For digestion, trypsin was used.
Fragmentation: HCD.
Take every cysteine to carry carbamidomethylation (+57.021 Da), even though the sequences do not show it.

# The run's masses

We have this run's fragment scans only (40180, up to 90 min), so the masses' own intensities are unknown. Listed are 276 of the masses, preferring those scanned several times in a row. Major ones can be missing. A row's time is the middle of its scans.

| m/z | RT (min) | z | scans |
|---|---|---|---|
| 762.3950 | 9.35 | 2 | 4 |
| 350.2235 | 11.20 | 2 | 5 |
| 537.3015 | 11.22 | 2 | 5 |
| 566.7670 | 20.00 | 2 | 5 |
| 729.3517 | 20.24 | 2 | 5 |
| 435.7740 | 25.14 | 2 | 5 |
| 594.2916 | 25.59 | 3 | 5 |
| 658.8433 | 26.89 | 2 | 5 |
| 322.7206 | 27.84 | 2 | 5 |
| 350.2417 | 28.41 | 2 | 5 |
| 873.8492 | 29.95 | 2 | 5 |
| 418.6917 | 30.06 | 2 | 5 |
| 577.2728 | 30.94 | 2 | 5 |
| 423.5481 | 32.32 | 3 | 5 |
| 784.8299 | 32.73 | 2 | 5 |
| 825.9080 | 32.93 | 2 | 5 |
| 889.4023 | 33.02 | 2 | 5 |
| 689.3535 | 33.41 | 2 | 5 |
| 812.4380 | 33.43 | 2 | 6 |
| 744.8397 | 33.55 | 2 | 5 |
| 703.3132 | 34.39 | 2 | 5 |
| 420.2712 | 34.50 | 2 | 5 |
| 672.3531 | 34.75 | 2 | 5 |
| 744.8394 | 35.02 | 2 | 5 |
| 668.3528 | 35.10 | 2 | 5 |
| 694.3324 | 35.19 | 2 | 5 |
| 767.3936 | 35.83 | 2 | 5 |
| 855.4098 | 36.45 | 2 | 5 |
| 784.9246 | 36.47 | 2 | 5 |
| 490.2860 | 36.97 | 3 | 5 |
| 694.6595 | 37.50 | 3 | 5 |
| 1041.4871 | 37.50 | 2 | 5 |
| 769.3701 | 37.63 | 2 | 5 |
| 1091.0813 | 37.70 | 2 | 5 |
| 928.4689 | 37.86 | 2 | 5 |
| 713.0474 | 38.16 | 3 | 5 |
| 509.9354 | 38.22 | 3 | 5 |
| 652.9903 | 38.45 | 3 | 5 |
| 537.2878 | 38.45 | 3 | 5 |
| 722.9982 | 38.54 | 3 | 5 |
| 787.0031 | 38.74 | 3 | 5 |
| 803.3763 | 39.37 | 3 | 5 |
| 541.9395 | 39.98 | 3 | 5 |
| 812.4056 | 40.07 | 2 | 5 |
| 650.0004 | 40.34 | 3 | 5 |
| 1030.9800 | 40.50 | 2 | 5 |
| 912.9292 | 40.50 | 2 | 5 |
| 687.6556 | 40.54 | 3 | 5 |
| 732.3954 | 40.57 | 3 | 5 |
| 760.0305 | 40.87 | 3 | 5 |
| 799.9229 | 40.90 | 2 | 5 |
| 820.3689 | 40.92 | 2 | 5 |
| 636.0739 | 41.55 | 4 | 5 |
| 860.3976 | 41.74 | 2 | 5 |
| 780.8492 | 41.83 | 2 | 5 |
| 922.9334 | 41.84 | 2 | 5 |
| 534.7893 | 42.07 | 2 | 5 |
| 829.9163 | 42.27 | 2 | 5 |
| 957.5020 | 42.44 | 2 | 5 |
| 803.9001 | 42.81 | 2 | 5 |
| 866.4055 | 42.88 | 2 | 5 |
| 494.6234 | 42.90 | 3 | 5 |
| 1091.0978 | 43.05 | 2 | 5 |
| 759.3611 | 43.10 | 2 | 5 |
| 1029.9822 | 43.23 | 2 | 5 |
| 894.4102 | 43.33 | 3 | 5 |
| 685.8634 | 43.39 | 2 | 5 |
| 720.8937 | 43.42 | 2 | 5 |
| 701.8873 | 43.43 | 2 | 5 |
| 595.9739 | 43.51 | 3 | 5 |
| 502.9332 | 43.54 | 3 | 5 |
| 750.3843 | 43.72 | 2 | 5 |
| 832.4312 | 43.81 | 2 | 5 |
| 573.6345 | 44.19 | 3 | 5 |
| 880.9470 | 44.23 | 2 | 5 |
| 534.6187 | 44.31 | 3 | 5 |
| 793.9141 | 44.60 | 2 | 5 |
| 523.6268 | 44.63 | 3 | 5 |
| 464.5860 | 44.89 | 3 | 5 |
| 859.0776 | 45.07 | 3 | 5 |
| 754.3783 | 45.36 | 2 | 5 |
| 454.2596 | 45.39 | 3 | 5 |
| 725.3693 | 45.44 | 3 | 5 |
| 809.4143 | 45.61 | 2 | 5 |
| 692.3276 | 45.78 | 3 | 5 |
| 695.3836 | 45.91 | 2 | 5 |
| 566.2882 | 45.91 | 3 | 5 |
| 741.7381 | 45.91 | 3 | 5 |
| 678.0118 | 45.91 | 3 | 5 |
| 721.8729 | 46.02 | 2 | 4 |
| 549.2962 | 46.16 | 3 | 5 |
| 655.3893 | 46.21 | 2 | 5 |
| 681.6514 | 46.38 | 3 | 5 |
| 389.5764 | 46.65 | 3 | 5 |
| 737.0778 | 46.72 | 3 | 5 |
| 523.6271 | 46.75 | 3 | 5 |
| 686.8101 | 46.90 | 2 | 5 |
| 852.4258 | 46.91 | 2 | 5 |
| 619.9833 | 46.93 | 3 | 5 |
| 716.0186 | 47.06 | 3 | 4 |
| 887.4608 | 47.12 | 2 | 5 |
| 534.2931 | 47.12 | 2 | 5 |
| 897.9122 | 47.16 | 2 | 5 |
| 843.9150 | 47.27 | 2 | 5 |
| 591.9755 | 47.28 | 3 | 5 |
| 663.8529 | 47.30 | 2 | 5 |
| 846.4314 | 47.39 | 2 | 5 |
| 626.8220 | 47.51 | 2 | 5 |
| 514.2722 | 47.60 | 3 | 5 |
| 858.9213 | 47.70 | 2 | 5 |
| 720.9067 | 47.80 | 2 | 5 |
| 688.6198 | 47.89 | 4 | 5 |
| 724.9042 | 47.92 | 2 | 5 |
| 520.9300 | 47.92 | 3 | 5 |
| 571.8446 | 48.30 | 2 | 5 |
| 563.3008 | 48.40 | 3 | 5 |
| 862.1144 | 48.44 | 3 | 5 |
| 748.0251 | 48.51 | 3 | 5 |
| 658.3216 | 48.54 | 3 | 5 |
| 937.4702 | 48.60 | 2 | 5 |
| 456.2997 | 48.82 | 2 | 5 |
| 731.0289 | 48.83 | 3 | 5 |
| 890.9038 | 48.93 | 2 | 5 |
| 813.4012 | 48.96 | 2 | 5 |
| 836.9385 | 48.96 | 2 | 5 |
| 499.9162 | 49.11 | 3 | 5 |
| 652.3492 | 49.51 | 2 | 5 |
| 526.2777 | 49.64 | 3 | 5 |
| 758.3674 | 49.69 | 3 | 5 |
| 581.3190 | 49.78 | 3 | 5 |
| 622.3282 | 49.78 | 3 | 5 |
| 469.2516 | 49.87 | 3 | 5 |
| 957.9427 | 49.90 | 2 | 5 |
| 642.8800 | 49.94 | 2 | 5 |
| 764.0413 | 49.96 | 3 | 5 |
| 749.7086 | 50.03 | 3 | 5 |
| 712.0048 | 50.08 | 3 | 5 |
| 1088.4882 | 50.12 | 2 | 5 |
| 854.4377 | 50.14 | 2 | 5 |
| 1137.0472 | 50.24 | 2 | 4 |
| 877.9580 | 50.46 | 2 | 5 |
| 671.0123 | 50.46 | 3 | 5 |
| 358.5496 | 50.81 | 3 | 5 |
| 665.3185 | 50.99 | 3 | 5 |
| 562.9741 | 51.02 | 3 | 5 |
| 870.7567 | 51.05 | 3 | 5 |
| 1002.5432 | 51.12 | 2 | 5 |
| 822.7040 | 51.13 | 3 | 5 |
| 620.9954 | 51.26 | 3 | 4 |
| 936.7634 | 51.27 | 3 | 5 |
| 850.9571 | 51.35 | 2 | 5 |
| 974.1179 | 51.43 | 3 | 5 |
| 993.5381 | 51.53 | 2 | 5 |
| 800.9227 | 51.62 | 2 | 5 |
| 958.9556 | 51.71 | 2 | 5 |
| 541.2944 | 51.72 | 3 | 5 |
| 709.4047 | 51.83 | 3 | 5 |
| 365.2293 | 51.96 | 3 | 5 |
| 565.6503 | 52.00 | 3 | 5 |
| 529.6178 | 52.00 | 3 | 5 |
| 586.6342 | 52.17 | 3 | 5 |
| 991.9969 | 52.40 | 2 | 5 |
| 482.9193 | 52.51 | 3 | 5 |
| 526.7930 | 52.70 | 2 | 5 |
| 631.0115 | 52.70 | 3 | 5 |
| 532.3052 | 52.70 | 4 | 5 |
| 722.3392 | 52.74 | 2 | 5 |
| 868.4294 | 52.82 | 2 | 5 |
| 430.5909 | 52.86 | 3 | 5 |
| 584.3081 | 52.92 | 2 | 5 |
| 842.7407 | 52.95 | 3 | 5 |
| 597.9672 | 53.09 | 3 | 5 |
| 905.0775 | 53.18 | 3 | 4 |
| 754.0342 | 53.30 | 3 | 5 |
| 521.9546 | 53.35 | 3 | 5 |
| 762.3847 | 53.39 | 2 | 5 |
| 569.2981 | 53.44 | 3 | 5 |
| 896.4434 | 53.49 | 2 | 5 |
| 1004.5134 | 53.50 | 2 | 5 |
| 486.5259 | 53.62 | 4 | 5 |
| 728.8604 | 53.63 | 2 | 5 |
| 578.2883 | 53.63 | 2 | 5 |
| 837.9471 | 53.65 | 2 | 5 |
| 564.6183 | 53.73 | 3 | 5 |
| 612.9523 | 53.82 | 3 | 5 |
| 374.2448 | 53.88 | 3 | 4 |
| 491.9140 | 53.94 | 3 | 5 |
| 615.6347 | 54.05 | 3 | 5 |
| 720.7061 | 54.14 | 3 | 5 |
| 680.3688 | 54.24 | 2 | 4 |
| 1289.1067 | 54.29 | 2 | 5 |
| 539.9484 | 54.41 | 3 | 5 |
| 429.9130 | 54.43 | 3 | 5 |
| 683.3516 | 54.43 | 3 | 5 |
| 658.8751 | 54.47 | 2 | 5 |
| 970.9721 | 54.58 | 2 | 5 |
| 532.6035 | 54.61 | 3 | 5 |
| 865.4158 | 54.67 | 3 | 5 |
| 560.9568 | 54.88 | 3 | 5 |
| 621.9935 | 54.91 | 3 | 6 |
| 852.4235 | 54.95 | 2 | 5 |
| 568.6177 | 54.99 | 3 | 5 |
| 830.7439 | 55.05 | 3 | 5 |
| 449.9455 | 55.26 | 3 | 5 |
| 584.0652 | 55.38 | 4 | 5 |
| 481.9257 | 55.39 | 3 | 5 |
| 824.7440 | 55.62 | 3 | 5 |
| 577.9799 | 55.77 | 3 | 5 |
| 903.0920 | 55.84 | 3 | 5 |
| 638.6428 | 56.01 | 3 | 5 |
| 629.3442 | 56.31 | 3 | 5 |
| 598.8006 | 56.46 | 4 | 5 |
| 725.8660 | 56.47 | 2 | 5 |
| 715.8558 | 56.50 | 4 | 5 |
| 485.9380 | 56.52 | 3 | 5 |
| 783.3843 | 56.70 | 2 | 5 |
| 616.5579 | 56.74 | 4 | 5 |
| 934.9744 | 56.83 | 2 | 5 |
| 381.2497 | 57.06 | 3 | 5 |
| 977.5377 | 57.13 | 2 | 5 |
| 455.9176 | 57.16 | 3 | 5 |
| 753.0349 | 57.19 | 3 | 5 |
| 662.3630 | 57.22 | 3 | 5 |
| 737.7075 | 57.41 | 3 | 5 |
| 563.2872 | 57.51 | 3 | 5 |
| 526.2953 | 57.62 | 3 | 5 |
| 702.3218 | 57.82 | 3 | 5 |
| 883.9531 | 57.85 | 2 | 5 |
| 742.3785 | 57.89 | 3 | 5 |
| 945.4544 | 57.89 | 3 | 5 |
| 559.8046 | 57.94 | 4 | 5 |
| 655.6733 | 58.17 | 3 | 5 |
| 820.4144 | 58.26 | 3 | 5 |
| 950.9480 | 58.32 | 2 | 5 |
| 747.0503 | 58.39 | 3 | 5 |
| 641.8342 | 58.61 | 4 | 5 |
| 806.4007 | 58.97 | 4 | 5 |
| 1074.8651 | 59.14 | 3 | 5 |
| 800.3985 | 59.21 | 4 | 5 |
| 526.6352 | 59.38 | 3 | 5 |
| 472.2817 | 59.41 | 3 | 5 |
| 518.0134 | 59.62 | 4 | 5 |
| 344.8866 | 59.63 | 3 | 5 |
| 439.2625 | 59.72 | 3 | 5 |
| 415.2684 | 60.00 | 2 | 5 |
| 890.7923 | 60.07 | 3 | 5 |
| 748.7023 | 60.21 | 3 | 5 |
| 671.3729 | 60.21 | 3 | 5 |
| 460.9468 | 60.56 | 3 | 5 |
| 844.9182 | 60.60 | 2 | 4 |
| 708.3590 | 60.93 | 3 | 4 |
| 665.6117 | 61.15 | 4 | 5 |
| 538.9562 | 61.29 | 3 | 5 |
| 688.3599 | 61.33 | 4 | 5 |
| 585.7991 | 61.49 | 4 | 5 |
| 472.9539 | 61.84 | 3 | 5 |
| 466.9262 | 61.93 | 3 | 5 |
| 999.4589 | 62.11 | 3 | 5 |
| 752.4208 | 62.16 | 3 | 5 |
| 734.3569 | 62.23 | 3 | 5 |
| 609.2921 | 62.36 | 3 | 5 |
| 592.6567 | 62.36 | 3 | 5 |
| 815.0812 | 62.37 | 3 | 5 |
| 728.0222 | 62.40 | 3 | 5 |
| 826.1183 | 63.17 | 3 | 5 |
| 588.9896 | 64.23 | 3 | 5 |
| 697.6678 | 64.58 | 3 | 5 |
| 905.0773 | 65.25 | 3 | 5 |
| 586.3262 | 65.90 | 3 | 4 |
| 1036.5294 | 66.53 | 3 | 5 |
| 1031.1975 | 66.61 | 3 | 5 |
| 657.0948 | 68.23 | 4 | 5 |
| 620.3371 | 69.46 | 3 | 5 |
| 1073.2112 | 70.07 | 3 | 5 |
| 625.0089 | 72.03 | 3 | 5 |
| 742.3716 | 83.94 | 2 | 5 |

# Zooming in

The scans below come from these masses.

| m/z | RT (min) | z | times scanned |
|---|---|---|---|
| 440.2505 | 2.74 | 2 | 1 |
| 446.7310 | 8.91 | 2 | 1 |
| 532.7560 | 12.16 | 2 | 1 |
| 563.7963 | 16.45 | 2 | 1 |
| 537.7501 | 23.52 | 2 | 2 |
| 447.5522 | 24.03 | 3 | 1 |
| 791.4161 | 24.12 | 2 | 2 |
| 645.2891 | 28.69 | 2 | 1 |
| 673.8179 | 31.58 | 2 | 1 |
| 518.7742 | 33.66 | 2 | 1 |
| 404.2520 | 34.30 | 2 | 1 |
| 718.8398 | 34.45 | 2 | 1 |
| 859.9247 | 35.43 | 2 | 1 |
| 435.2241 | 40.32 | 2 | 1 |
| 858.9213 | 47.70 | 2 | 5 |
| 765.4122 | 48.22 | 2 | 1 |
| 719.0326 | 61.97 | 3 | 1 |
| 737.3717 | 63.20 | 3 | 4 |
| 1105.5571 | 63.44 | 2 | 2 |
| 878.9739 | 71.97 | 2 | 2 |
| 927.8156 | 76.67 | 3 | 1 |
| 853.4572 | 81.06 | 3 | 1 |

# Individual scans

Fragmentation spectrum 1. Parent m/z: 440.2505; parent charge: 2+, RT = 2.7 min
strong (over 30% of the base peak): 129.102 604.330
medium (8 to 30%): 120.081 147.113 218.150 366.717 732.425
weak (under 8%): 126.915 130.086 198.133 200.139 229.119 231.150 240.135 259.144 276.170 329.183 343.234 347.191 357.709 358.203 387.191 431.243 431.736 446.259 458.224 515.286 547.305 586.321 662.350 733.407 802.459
Best candidate: FKGTVEAK [firm, 99%]
Peak annotations: 147.113 (y(1)), 218.150 (y(2)), 347.191 (y(3)), 446.259 (y(4)), 547.305 (y(5)), 604.330 (y(6)), 732.425 (y(7)), 366.717 (y(7)++), 276.170 (b(2)), 662.350 (b(6)), 129.102 (y(1)-H2O), 130.086 (y(1)-NH3), 200.139 (y(2)-H2O), 329.183 (y(3)-H2O), 586.321 (y(6)-H2O), 357.709 (y(7)-H2O++), 358.203 (y(7)-NH3++), 259.144 (b(2)-NH3), 431.243 (precursor-H2O++), 431.736 (precursor-NH3++), 229.119 (VE internal), 120.081 (imm(F))

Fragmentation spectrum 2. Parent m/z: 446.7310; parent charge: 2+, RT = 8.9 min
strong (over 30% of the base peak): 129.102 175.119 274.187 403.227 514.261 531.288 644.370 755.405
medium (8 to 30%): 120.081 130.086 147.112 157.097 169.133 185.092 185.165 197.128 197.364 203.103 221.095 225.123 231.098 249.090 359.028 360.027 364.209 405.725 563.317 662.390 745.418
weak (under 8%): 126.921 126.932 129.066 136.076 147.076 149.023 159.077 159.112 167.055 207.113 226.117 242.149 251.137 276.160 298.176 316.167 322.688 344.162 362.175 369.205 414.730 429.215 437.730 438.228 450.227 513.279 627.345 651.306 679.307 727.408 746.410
Best candidate: M(ox)TLQEVR [firm, 99%]
Peak annotations: 175.119 (y(1)), 274.187 (y(2)), 403.227 (y(3)), 531.288 (y(4)), 644.370 (y(5)), 322.688 (y(5)++), 745.418 (y(6)), 249.090 (b(2)), 362.175 (b(3)), 513.279 (y(4)-H2O), 514.261 (y(4)-NH3), 627.345 (y(5)-NH3), 727.408 (y(6)-H2O), 364.209 (y(6)-H2O++), 185.092 (b(2)-CH4SO), 298.176 (b(3)-CH4SO), 344.162 (b(3)-H2O), 221.095 (a(2)), 414.730 (precursor-CH4SO++), 437.730 (precursor-H2O++), 242.149 (LQ internal)

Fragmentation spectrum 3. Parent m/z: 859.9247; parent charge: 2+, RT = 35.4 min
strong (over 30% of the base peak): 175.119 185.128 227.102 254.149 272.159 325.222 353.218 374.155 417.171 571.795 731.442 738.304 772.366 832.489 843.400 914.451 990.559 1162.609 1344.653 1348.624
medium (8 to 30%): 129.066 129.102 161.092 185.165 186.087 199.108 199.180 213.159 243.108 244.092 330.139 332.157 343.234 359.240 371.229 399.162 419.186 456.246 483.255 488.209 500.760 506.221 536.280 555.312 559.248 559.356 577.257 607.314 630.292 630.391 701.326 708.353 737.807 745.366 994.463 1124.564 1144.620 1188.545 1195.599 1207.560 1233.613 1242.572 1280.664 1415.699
Best candidate: LASVPTGGAVM(ox)AAASSGGGAA [good, 90%]
Peak annotations: 161.092 (y(2)), 332.157 (y(5)), 419.186 (y(6)), 506.221 (y(7)), 577.257 (y(8)), 1348.624 (y(17)), 185.128 (b(2)), 272.159 (b(3)), 371.229 (b(4)), 488.209 (y(7)-H2O), 559.248 (y(8)-H2O), 701.326 (y(10)-H2O), 254.149 (b(3)-H2O), 353.218 (b(4)-H2O), 343.234 (a(4)), 186.087 (GGA internal), 243.108 (GGGA internal), 483.255 (PTGGAV internal)

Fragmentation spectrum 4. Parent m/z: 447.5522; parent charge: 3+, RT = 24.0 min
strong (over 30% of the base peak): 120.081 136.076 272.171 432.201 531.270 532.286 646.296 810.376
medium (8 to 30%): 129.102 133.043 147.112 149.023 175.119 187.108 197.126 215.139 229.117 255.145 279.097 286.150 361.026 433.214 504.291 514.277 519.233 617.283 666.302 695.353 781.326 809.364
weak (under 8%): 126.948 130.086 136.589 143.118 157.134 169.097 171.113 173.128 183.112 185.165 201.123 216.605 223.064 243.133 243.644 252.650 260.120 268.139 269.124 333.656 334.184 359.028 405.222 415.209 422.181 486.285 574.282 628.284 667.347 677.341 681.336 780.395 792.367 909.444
Best candidate: ERFVYDVCPR [firm, 99%]
Peak annotations: 175.119 (y(1)), 272.171 (y(2)), 136.589 (y(2)++), 432.201 (y(3)), 216.605 (y(3)++), 531.270 (y(4)), 646.296 (y(5)), 809.364 (y(6)), 286.150 (b(2)), 433.214 (b(3)), 532.286 (b(4)), 695.353 (b(5)), 810.376 (b(6)), 909.444 (b(7)), 255.145 (y(2)-NH3), 628.284 (y(5)-H2O), 268.139 (b(2)-H2O), 269.124 (b(2)-NH3), 415.209 (b(3)-H2O), 514.277 (b(4)-H2O), 677.341 (b(5)-H2O), 792.367 (b(6)-H2O), 405.222 (a(3)), 504.291 (a(4)), 279.097 (YD internal), 120.081 (imm(F)), 133.043 (imm(C(cam))), 136.076 (imm(Y))

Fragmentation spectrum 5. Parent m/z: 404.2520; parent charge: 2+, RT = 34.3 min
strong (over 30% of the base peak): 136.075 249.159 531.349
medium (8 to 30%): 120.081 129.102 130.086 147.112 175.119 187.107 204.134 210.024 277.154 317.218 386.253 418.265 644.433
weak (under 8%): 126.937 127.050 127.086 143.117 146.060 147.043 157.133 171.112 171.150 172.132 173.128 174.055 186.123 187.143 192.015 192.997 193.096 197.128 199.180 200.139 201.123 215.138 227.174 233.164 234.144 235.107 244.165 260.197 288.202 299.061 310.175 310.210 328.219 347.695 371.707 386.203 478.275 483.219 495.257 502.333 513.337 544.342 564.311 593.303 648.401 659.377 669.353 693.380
Best candidate: YLLTLGK [good, 95%]
Peak annotations: 147.112 (y(1)), 204.134 (y(2)), 317.218 (y(3)), 418.265 (y(4)), 531.349 (y(5)), 644.433 (y(6)), 277.154 (b(2)), 129.102 (y(1)-H2O), 130.086 (y(1)-NH3), 186.123 (y(2)-H2O), 187.107 (y(2)-NH3), 201.123 (y(4)-NH3++), 513.337 (y(5)-H2O), 249.159 (a(2)), 143.117 (LG-CO internal), 171.112 (LG internal), 187.143 (LT-CO internal), 197.128 (LT-H2O internal), 199.180 (LL-CO internal), 215.138 (LT internal), 227.174 (LL internal), 136.075 (imm(Y))

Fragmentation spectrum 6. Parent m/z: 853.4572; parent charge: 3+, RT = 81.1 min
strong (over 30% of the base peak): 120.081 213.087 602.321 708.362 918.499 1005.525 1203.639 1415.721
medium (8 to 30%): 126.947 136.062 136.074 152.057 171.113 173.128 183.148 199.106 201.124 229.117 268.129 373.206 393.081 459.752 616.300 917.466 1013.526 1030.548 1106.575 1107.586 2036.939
Best candidate: LSLTFGPSNILPDPTSPLQEYLR [good, 90%]
Peak annotations: 708.362 (y(5)), 918.499 (y(7)), 459.752 (y(7)++), 1005.525 (y(8)), 1106.575 (y(9)), 1203.639 (y(10)), 602.321 (y(10)++), 1415.721 (y(12)), 201.124 (b(2)), 917.466 (b(9)), 1030.548 (b(10)), 1013.526 (b(10)-NH3), 173.128 (a(2)), 171.113 (PT-CO internal), 199.106 (PT internal), 213.087 (PD internal), 120.081 (imm(F)), 136.074 (imm(Y)), 1107.586 (y(9) 13C)

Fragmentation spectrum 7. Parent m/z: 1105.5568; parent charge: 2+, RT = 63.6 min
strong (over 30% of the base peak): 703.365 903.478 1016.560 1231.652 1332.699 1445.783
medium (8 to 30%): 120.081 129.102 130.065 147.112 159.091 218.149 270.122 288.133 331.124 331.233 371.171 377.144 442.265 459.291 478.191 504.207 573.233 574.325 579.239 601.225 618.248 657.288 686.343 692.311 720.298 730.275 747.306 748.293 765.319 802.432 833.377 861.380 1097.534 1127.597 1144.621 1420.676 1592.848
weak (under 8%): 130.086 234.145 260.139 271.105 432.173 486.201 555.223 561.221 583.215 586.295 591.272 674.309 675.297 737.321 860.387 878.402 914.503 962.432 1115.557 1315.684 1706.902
Best candidate: WTTDNFLTSQITVEDQIAK [firm, 99%]
Peak annotations: 147.112 (y(1)), 218.149 (y(2)), 331.233 (y(3)), 459.291 (y(4)), 703.365 (y(6)), 802.432 (y(7)), 903.478 (y(8)), 1016.560 (y(9)), 1144.621 (y(10)), 1231.652 (y(11)), 1332.699 (y(12)), 1445.783 (y(13)), 1592.848 (y(14)), 1706.902 (y(15)), 288.133 (b(2)), 504.207 (b(4)), 618.248 (b(5)), 765.319 (b(6)), 878.402 (b(7)), 129.102 (y(1)-H2O), 130.086 (y(1)-NH3), 442.265 (y(4)-NH3), 1127.597 (y(10)-NH3), 270.122 (b(2)-H2O), 371.171 (b(3)-H2O), 486.201 (b(4)-H2O), 601.225 (b(5)-NH3), 747.306 (b(6)-H2O), 748.293 (b(6)-NH3), 860.387 (b(7)-H2O), 861.380 (b(7)-NH3), 962.432 (b(8)-NH3), 260.139 (a(2)), 737.321 (a(6)), 331.124 (TDN internal), 377.144 (DNF internal), 432.173 (TTDN internal), 478.191 (TDNF internal), 120.081 (imm(F)), 159.091 (imm(W))

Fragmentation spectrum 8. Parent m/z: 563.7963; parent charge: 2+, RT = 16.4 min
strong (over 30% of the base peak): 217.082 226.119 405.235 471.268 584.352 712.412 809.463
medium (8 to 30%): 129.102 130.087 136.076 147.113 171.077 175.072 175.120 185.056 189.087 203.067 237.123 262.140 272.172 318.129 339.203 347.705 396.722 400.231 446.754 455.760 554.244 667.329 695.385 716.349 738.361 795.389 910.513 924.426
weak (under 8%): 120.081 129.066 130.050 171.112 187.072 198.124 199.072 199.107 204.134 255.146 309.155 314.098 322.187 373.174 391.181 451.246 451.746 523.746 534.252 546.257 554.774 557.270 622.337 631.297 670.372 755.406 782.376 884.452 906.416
Best candidate: TDTPQIAQPR [firm, 99%]
Peak annotations: 175.120 (y(1)), 272.172 (y(2)), 400.231 (y(3)), 471.268 (y(4)), 584.352 (y(5)), 712.412 (y(6)), 809.463 (y(7)), 405.235 (y(7)++), 910.513 (y(8)), 455.760 (y(8)++), 217.082 (b(2)), 318.129 (b(3)), 255.146 (y(2)-NH3), 695.385 (y(6)-NH3), 396.722 (y(7)-NH3++), 446.754 (y(8)-H2O++), 199.072 (b(2)-H2O), 189.087 (a(2)), 171.112 (TP-CO internal), 198.124 (PQ-CO internal), 199.107 (TP internal), 226.119 (PQ internal), 339.203 (PQI internal)

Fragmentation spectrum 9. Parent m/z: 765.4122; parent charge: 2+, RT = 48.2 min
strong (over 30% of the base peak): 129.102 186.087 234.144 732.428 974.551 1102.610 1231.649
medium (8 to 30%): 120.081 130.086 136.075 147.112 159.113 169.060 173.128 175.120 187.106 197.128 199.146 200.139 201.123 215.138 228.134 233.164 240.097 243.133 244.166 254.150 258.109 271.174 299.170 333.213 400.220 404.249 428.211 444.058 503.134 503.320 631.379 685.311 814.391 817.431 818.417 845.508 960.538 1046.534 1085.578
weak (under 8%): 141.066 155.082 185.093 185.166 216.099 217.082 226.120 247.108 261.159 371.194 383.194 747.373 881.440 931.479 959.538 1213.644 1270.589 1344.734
Best candidate: ANIEQELTQVAVSK [firm, 99%]
Peak annotations: 147.112 (y(1)), 234.144 (y(2)), 333.213 (y(3)), 404.249 (y(4)), 503.320 (y(5)), 631.379 (y(6)), 732.428 (y(7)), 845.508 (y(8)), 974.551 (y(9)), 1102.610 (y(10)), 1231.649 (y(11)), 1344.734 (y(12)), 186.087 (b(2)), 299.170 (b(3)), 428.211 (b(4)), 685.311 (b(6)), 129.102 (y(1)-H2O), 130.086 (y(1)-NH3), 1085.578 (y(10)-NH3), 1213.644 (y(11)-H2O), 169.060 (b(2)-NH3), 881.440 (b(8)-H2O), 271.174 (a(3)), 400.220 (a(4)), 159.113 (VS-CO internal), 187.106 (VS internal), 197.128 (LT-H2O internal), 200.139 (NI-CO internal), 215.138 (LT internal), 228.134 (NI internal), 240.097 (EQ-H2O internal), 243.133 (IE internal), 258.109 (EQ internal), 371.194 (IEQ internal)

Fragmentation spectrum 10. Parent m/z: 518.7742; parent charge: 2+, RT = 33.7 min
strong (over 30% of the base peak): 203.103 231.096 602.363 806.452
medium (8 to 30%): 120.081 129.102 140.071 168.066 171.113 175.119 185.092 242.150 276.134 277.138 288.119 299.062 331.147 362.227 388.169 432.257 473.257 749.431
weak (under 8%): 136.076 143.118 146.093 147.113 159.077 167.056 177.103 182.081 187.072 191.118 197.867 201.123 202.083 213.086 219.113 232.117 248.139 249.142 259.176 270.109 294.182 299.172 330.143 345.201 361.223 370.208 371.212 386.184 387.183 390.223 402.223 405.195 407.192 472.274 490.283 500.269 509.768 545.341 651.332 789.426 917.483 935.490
Best candidate: TEGFGISGLR [firm, 99%]
Peak annotations: 175.119 (y(1)), 432.257 (y(4)), 545.341 (y(5)), 602.363 (y(6)), 749.431 (y(7)), 806.452 (y(8)), 935.490 (y(9)), 231.096 (b(2)), 288.119 (b(3)), 789.426 (y(8)-NH3), 917.483 (y(9)-H2O), 213.086 (b(2)-H2O), 270.109 (b(3)-H2O), 203.103 (a(2)), 509.768 (precursor-H2O++), 143.118 (GI-CO internal), 159.077 (EG-CO internal), 171.113 (GI internal), 187.072 (EG internal), 201.123 (IS internal), 120.081 (imm(F))

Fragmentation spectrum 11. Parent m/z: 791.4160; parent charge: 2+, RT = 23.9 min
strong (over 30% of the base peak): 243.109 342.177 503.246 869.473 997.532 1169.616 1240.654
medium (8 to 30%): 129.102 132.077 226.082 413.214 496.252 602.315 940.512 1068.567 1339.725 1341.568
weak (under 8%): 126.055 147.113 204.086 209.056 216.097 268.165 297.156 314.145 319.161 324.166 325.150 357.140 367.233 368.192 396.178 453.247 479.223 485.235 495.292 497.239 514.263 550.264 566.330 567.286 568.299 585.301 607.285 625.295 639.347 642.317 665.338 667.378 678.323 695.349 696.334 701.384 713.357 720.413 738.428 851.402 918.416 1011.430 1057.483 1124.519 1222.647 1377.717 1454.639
Best candidate: NQVATAGAPAVVPSGDK [firm, 99%]
Peak annotations: 147.113 (y(1)), 319.161 (y(3)), 503.246 (y(5)), 602.315 (y(6)), 701.384 (y(7)), 869.473 (y(9)), 940.512 (y(10)), 997.532 (y(11)), 1068.567 (y(12)), 1169.616 (y(13)), 1240.654 (y(14)), 1339.725 (y(15)), 243.109 (b(2)), 342.177 (b(3)), 413.214 (b(4)), 514.263 (b(5)), 585.301 (b(6)), 642.317 (b(7)), 713.357 (b(8)), 129.102 (y(1)-H2O), 485.235 (y(5)-H2O), 1222.647 (y(14)-H2O), 226.082 (b(2)-NH3), 324.166 (b(3)-H2O), 325.150 (b(3)-NH3), 496.252 (b(5)-H2O), 497.239 (b(5)-NH3), 567.286 (b(6)-H2O), 625.295 (b(7)-NH3), 695.349 (b(8)-H2O), 696.334 (b(8)-NH3), 268.165 (PAV internal), 297.156 (AGAP internal), 357.140 (PSGD internal), 367.233 (PAVV internal)

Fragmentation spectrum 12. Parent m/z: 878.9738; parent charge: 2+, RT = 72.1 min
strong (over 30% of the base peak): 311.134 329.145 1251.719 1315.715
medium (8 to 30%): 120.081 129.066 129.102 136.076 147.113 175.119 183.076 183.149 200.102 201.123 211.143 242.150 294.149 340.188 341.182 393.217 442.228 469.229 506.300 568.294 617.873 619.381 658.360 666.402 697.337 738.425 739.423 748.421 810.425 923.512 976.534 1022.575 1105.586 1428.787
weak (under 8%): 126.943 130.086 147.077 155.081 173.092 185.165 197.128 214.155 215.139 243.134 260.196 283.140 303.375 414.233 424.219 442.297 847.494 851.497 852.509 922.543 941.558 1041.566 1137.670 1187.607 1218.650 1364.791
Best candidate: EAQLPLEEVELLVM(ox)K [firm, 99%]
Peak annotations: 147.113 (y(1)), 294.149 (y(2)), 393.217 (y(3)), 506.300 (y(4)), 619.381 (y(5)), 748.421 (y(6)), 847.494 (y(7)), 976.534 (y(8)), 1105.586 (y(9)), 1218.650 (y(10)), 1315.715 (y(11)), 658.360 (y(11)++), 1428.787 (y(12)), 329.145 (b(3)), 442.228 (b(4)), 129.102 (y(1)-H2O), 130.086 (y(1)-NH3), 1251.719 (y(11)-CH4SO), 183.076 (b(2)-H2O), 311.134 (b(3)-H2O), 424.219 (b(4)-H2O), 173.092 (a(2)), 414.233 (a(4)), 183.149 (LP-CO internal), 200.102 (AQ internal), 211.143 (LP internal), 214.155 (QL-CO internal), 215.139 (LE-CO internal), 242.150 (QL internal), 243.134 (LE internal), 340.188 (PLE internal), 469.229 (PLEE internal), 568.294 (PLEEV internal), 697.337 (PLEEVE internal)

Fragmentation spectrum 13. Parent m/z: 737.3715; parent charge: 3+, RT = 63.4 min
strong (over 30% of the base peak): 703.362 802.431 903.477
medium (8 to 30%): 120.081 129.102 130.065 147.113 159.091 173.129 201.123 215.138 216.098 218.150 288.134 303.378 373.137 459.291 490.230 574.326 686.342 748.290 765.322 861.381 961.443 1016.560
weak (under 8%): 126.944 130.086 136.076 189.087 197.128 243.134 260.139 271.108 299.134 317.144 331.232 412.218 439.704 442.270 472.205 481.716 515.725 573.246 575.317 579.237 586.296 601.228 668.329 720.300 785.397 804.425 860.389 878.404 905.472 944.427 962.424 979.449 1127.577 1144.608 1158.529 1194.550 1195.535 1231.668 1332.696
The same neutral mass as scan 7, in a different charge state and at about the same time. Recurring here: scan 7's y(4), y(6), y(7), y(8), y(9), y(10), y(11) and y(12).
Best candidate: WTTDNFLTSQITVEDQIAK [firm, 99%]
Peak annotations: 147.113 (y(1)), 218.150 (y(2)), 331.232 (y(3)), 459.291 (y(4)), 574.326 (y(5)), 703.362 (y(6)), 802.431 (y(7)), 903.477 (y(8)), 1016.560 (y(9)), 1144.608 (y(10)), 1231.668 (y(11)), 1332.696 (y(12)), 288.134 (b(2)), 765.322 (b(6)), 878.404 (b(7)), 979.449 (b(8)), 1194.550 (b(10)), 129.102 (y(1)-H2O), 130.086 (y(1)-NH3), 201.123 (y(2)-NH3), 442.270 (y(4)-NH3), 686.342 (y(6)-NH3), 785.397 (y(7)-NH3), 601.228 (b(5)-NH3), 748.290 (b(6)-NH3), 860.389 (b(7)-H2O), 861.381 (b(7)-NH3), 961.443 (b(8)-H2O), 962.424 (b(8)-NH3), 260.139 (a(2)), 189.087 (TS internal), 197.128 (LT-H2O internal), 215.138 (LT internal), 216.098 (SQ internal), 299.134 (TSQ-H2O internal), 317.144 (TSQ internal), 373.137 (EDQ internal), 472.205 (VEDQ internal), 490.230 (DNFL internal), 120.081 (imm(F)), 159.091 (imm(W))

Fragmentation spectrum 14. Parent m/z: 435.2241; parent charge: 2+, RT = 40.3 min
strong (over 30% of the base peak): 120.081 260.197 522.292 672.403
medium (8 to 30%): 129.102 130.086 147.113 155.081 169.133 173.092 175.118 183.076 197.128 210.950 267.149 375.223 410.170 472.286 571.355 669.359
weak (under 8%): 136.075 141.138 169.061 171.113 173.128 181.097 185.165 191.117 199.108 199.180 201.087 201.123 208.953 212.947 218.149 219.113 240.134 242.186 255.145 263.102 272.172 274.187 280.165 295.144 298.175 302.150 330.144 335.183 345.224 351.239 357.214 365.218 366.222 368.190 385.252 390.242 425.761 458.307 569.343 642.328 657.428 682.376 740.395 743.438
Best candidate: EAFFDLK [firm, 99%]
Peak annotations: 147.113 (y(1)), 260.197 (y(2)), 375.223 (y(3)), 522.292 (y(4)), 669.359 (y(5)), 335.183 (y(5)++), 740.395 (y(6)), 201.087 (b(2)), 129.102 (y(1)-H2O), 130.086 (y(1)-NH3), 242.186 (y(2)-H2O), 357.214 (y(3)-H2O), 183.076 (b(2)-H2O), 330.144 (b(3)-H2O), 173.092 (a(2)), 191.117 (AF-CO internal), 219.113 (AF internal), 263.102 (FD internal), 267.149 (FF-CO internal), 295.144 (FF internal), 410.170 (FFD internal), 120.081 (imm(F))

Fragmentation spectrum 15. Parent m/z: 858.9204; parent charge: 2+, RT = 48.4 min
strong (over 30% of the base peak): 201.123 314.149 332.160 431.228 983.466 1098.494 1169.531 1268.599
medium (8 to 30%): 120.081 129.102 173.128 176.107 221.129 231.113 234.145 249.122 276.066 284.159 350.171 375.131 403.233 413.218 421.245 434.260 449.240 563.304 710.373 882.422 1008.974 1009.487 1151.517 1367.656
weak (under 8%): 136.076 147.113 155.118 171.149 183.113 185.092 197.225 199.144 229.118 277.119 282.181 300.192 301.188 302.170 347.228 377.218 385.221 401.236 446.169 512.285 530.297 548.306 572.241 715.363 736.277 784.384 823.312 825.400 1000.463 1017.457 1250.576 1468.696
Best candidate: FTTVVADTGDFESISK [firm, 99%]
Peak annotations: 147.113 (y(1)), 234.145 (y(2)), 347.228 (y(3)), 434.260 (y(4)), 563.304 (y(5)), 710.373 (y(6)), 825.400 (y(7)), 882.422 (y(8)), 983.466 (y(9)), 1098.494 (y(10)), 1169.531 (y(11)), 1268.599 (y(12)), 1367.656 (y(13)), 249.122 (b(2)), 350.171 (b(3)), 449.240 (b(4)), 548.306 (b(5)), 129.102 (y(1)-H2O), 1151.517 (y(11)-H2O), 1250.576 (y(12)-H2O), 231.113 (b(2)-H2O), 332.160 (b(3)-H2O), 431.228 (b(4)-H2O), 530.297 (b(5)-H2O), 221.129 (a(2)), 421.245 (a(4)), 171.149 (VV-CO internal), 173.128 (TV-CO internal), 183.113 (TV-H2O internal), 199.144 (VV internal), 201.123 (TV internal), 277.119 (FE internal), 282.181 (TVV-H2O internal), 284.159 (TTV-H2O internal), 300.192 (TVV internal), 302.170 (TTV internal), 401.236 (TTVV internal), 120.081 (imm(F))

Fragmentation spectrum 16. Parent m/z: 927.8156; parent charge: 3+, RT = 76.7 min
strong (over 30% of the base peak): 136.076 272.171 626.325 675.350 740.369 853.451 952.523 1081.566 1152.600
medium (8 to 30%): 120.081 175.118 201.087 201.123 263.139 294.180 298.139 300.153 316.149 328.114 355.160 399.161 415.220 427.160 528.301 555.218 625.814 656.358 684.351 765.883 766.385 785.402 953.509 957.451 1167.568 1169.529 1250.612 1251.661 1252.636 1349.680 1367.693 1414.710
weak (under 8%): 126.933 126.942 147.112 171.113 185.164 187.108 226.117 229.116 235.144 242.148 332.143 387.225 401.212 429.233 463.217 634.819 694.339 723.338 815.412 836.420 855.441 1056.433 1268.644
Best candidate: VSEVLQEGDPITVYVAEVINPQEPR [firm, 99%]
Peak annotations: 175.118 (y(1)), 272.171 (y(2)), 401.212 (y(3)), 626.325 (y(5)), 740.369 (y(6)), 853.451 (y(7)), 952.523 (y(8)), 1081.566 (y(9)), 1152.600 (y(10)), 1251.661 (y(11)), 1414.710 (y(12)), 187.108 (b(2)), 316.149 (b(3)), 415.220 (b(4)), 528.301 (b(5)), 656.358 (b(6)), 785.402 (b(7)), 957.451 (b(9)), 1268.644 (b(12)), 1367.693 (b(13)), 723.338 (y(6)-NH3), 836.420 (y(7)-NH3), 298.139 (b(3)-H2O), 1250.612 (b(12)-H2O), 1349.680 (b(13)-H2O), 387.225 (a(4)), 171.113 (VA internal), 201.087 (AE internal), 201.123 (TV internal), 226.117 (PQ internal), 229.116 (EV internal), 235.144 (VY-CO internal), 242.148 (LQ internal), 263.139 (VY internal), 300.153 (VAE internal), 355.160 (PQE internal), 429.233 (SEVL internal), 463.217 (YVAE internal), 136.076 (imm(Y))

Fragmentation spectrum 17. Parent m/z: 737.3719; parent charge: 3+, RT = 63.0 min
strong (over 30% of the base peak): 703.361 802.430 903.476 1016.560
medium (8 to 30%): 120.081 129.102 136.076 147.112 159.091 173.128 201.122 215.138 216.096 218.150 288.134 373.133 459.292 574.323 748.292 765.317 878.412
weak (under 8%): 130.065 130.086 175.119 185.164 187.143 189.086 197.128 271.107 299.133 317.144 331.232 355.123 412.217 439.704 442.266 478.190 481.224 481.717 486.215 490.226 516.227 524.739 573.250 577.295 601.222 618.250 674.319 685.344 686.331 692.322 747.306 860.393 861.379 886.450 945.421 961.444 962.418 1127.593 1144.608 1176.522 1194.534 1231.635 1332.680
Same precursor as scan 13 and at about the same time. The peaks in common include that scan's y(4), y(5), y(6), y(7), y(8), y(9), y(10) and y(12).
Best candidate: WTTDNFLTSQITVEDQIAK [firm, 99%]
Peak annotations: 147.112 (y(1)), 218.150 (y(2)), 331.232 (y(3)), 459.292 (y(4)), 574.323 (y(5)), 703.361 (y(6)), 802.430 (y(7)), 903.476 (y(8)), 1016.560 (y(9)), 1144.608 (y(10)), 1231.635 (y(11)), 1332.680 (y(12)), 288.134 (b(2)), 618.250 (b(5)), 765.317 (b(6)), 878.412 (b(7)), 1194.534 (b(10)), 129.102 (y(1)-H2O), 130.086 (y(1)-NH3), 201.122 (y(2)-NH3), 442.266 (y(4)-NH3), 685.344 (y(6)-H2O), 686.331 (y(6)-NH3), 886.450 (y(8)-NH3), 1127.593 (y(10)-NH3), 601.222 (b(5)-NH3), 747.306 (b(6)-H2O), 748.292 (b(6)-NH3), 860.393 (b(7)-H2O), 861.379 (b(7)-NH3), 961.444 (b(8)-H2O), 962.418 (b(8)-NH3), 1176.522 (b(10)-H2O), 187.143 (LT-CO internal), 189.086 (TS internal), 197.128 (LT-H2O internal), 215.138 (LT internal), 216.096 (SQ internal), 299.133 (TSQ-H2O internal), 317.144 (TSQ internal), 355.123 (EDQ-H2O internal), 373.133 (EDQ internal), 478.190 (TDNF internal), 486.215 (EDQI internal), 490.226 (DNFL internal), 120.081 (imm(F)), 159.091 (imm(W))

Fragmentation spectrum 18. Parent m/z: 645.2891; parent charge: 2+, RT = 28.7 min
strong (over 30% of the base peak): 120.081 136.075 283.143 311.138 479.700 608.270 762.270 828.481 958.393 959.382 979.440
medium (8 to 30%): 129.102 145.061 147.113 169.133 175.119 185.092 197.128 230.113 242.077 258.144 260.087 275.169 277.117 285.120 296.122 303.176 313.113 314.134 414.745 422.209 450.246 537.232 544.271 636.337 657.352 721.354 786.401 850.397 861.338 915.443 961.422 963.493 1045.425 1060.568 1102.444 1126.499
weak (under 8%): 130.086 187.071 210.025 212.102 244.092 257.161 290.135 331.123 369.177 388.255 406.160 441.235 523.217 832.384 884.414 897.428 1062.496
Best candidate: YFEELADM(ox)QK [firm, 99%]
Peak annotations: 147.113 (y(1)), 275.169 (y(2)), 422.209 (y(3)), 537.232 (y(4)), 608.270 (y(5)), 721.354 (y(6)), 850.397 (y(7)), 979.440 (y(8)), 1126.499 (y(9)), 311.138 (b(2)), 129.102 (y(1)-H2O), 130.086 (y(1)-NH3), 257.161 (y(2)-H2O), 258.144 (y(2)-NH3), 544.271 (y(5)-CH4SO), 296.122 (y(5)-NH3++), 657.352 (y(6)-CH4SO), 786.401 (y(7)-CH4SO), 832.384 (y(7)-H2O), 915.443 (y(8)-CH4SO), 961.422 (y(8)-H2O), 283.143 (a(2)), 187.071 (AD internal), 277.117 (FE internal), 406.160 (FEE internal), 120.081 (imm(F)), 136.075 (imm(Y))

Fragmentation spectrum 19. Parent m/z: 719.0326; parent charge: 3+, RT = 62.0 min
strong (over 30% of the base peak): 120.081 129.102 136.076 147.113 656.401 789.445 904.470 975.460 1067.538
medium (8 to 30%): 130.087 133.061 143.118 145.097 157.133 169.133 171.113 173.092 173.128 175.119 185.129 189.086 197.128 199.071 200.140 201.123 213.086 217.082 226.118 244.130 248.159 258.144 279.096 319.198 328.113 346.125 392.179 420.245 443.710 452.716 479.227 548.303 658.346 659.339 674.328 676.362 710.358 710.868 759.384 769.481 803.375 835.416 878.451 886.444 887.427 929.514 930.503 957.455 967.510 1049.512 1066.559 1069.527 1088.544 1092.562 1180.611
Best candidate: SEKESLETALYDLQQTATK [firm, 99%]
Peak annotations: 147.113 (y(1)), 248.159 (y(2)), 319.198 (y(3)), 420.245 (y(4)), 548.303 (y(5)), 676.362 (y(6)), 789.445 (y(7)), 904.470 (y(8)), 1067.538 (y(9)), 1180.611 (y(10)), 217.082 (b(2)), 173.092 (b(3)++), 674.328 (b(6)), 803.375 (b(7)), 452.716 (b(8)++), 975.460 (b(9)), 1088.544 (b(10)), 129.102 (y(1)-H2O), 130.087 (y(1)-NH3), 658.346 (y(6)-H2O), 659.339 (y(6)-NH3), 199.071 (b(2)-H2O), 443.710 (b(8)-H2O++), 957.455 (b(9)-H2O), 479.227 (b(9)-H2O++), 189.086 (a(2)), 157.133 (AL-CO internal), 173.128 (SL-CO internal), 185.129 (AL internal), 201.123 (SL internal), 258.144 (EK internal), 279.096 (YD internal), 392.179 (LYD internal), 136.076 (imm(Y))

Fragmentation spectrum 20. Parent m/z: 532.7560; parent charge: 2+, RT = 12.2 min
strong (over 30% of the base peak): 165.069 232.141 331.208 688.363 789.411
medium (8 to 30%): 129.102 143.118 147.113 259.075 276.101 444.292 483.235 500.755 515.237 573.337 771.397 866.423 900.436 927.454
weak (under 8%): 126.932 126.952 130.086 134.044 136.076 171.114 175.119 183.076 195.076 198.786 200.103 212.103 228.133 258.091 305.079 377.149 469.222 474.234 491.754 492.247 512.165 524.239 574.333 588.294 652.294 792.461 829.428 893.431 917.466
Best candidate: M(ox)QTDEIVGR [firm, 99%]
Peak annotations: 175.119 (y(1)), 232.141 (y(2)), 331.208 (y(3)), 444.292 (y(4)), 573.337 (y(5)), 688.363 (y(6)), 789.411 (y(7)), 917.466 (y(8)), 276.101 (b(2)), 377.149 (b(3)), 771.397 (y(7)-H2O), 900.436 (y(8)-NH3), 212.103 (b(2)-CH4SO), 258.091 (b(2)-H2O), 259.075 (b(2)-NH3), 500.755 (precursor-CH4SO++), 524.239 (precursor-NH3++)

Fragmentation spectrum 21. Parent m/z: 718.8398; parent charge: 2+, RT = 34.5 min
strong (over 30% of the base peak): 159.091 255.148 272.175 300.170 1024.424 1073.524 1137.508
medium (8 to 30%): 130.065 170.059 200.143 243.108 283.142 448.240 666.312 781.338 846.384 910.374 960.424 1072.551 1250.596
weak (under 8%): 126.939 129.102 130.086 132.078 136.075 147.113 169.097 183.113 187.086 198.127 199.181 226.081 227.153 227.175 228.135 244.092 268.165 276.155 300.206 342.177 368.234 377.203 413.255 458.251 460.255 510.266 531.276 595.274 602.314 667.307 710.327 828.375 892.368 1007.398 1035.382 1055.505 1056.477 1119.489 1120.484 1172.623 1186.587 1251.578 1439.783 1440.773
Best candidate: WLLNEDAM(ox)ATEK [firm, 99%]
Peak annotations: 147.113 (y(1)), 276.155 (y(2)), 377.203 (y(3)), 448.240 (y(4)), 595.274 (y(5)), 666.312 (y(6)), 781.338 (y(7)), 910.374 (y(8)), 1024.424 (y(9)), 1137.508 (y(10)), 1250.596 (y(11)), 300.170 (b(2)), 413.255 (b(3)), 129.102 (y(1)-H2O), 130.086 (y(1)-NH3), 531.276 (y(5)-CH4SO), 602.314 (y(6)-CH4SO), 846.384 (y(8)-CH4SO), 892.368 (y(8)-H2O), 960.424 (y(9)-CH4SO), 1007.398 (y(9)-NH3), 1119.489 (y(10)-H2O), 1120.484 (y(10)-NH3), 1186.587 (y(11)-CH4SO), 510.266 (b(4)-NH3), 272.175 (a(2)), 710.327 (precursor-NH3++), 199.181 (LL-CO internal), 226.081 (NE-H2O internal), 227.175 (LL internal), 228.135 (LN internal), 244.092 (NE internal), 159.091 (imm(W))

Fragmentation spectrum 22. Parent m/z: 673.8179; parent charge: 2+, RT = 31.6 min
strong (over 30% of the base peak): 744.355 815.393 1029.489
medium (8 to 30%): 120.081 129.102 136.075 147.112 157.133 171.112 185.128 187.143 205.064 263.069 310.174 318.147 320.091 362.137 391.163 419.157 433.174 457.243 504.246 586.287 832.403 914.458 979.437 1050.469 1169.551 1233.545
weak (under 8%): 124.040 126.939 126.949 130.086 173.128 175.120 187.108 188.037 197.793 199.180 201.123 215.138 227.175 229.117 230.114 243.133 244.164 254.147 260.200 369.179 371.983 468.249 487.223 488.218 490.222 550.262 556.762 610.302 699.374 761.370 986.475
Best candidate: IGM(ox)DVAASEFYK [firm, 99%]
Peak annotations: 147.112 (y(1)), 310.174 (y(2)), 457.243 (y(3)), 586.287 (y(4)), 744.355 (y(6)), 815.393 (y(7)), 914.458 (y(8)), 1029.489 (y(9)), 1233.545 (y(11)), 171.112 (b(2)), 318.147 (b(3)), 433.174 (b(4)), 129.102 (y(1)-H2O), 130.086 (y(1)-NH3), 1169.551 (y(11)-CH4SO), 254.147 (b(3)-CH4SO), 369.179 (b(4)-CH4SO), 205.064 (GM(ox) internal), 230.114 (AAS internal), 263.069 (M(ox)D internal), 320.091 (GM(ox)D internal), 362.137 (M(ox)DV internal), 419.157 (GM(ox)DV internal), 120.081 (imm(F)), 136.075 (imm(Y))
Likely also present: IALAM(ox)ADEIAGEK [z=2] - 185.128 (b(2)), 761.370 (y(7)), 832.403 (y(8)), 979.437 (y(9)), 1050.469 (y(10))

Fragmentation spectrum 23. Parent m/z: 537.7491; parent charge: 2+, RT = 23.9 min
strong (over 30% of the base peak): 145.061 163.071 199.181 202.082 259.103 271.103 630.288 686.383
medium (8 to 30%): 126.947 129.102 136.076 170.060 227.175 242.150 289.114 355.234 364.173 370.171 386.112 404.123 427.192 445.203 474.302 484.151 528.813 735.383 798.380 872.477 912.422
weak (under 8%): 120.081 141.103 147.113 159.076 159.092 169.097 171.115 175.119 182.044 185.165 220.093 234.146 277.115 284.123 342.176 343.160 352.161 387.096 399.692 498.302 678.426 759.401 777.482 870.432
Best candidate: LLQCDPAGGSG [firm, 99%]
Peak annotations: 163.071 (y(2)), 220.093 (y(3)), 277.115 (y(4)), 445.203 (y(6)), 227.175 (b(2)), 355.234 (b(3)), 630.288 (b(5)), 798.380 (b(7)), 912.422 (b(9)), 145.061 (y(2)-H2O), 202.082 (y(3)-H2O), 259.103 (y(4)-H2O), 427.192 (y(6)-H2O), 199.181 (a(2)), 141.103 (PA-CO internal), 169.097 (PA internal), 242.150 (LQ internal), 284.123 (DPA internal), 370.171 (PAGGS internal), 404.123 (QCD internal)

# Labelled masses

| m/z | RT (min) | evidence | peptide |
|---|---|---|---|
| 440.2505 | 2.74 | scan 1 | FKGTVEAK |
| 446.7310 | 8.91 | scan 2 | M(ox)TLQEVR |
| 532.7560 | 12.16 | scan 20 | M(ox)QTDEIVGR |
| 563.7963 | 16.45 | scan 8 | TDTPQIAQPR |
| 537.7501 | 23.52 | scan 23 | LLQCDPAGGSG |
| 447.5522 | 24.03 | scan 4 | ERFVYDVCPR |
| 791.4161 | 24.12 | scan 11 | NQVATAGAPAVVPSGDK |
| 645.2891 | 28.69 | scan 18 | YFEELADM(ox)QK |
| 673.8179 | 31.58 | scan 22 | IGM(ox)DVAASEFYK |
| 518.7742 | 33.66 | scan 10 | TEGFGISGLR |
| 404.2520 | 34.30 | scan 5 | YLLTLGK |
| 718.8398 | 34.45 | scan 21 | WLLNEDAM(ox)ATEK |
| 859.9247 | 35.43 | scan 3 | LASVPTGGAVM(ox)AAASSGGGAA |
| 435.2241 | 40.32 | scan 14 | EAFFDLK |
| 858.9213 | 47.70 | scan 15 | FTTVVADTGDFESISK |
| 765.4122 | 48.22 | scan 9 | ANIEQELTQVAVSK |
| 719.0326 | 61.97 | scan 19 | SEKESLETALYDLQQTATK |
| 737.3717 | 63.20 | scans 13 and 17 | WTTDNFLTSQITVEDQIAK |
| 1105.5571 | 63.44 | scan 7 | WTTDNFLTSQITVEDQIAK |
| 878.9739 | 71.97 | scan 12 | EAQLPLEEVELLVM(ox)K |
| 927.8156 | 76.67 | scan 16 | VSEVLQEGDPITVYVAEVINPQEPR |
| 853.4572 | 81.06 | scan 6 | LSLTFGPSNILPDPTSPLQEYLR |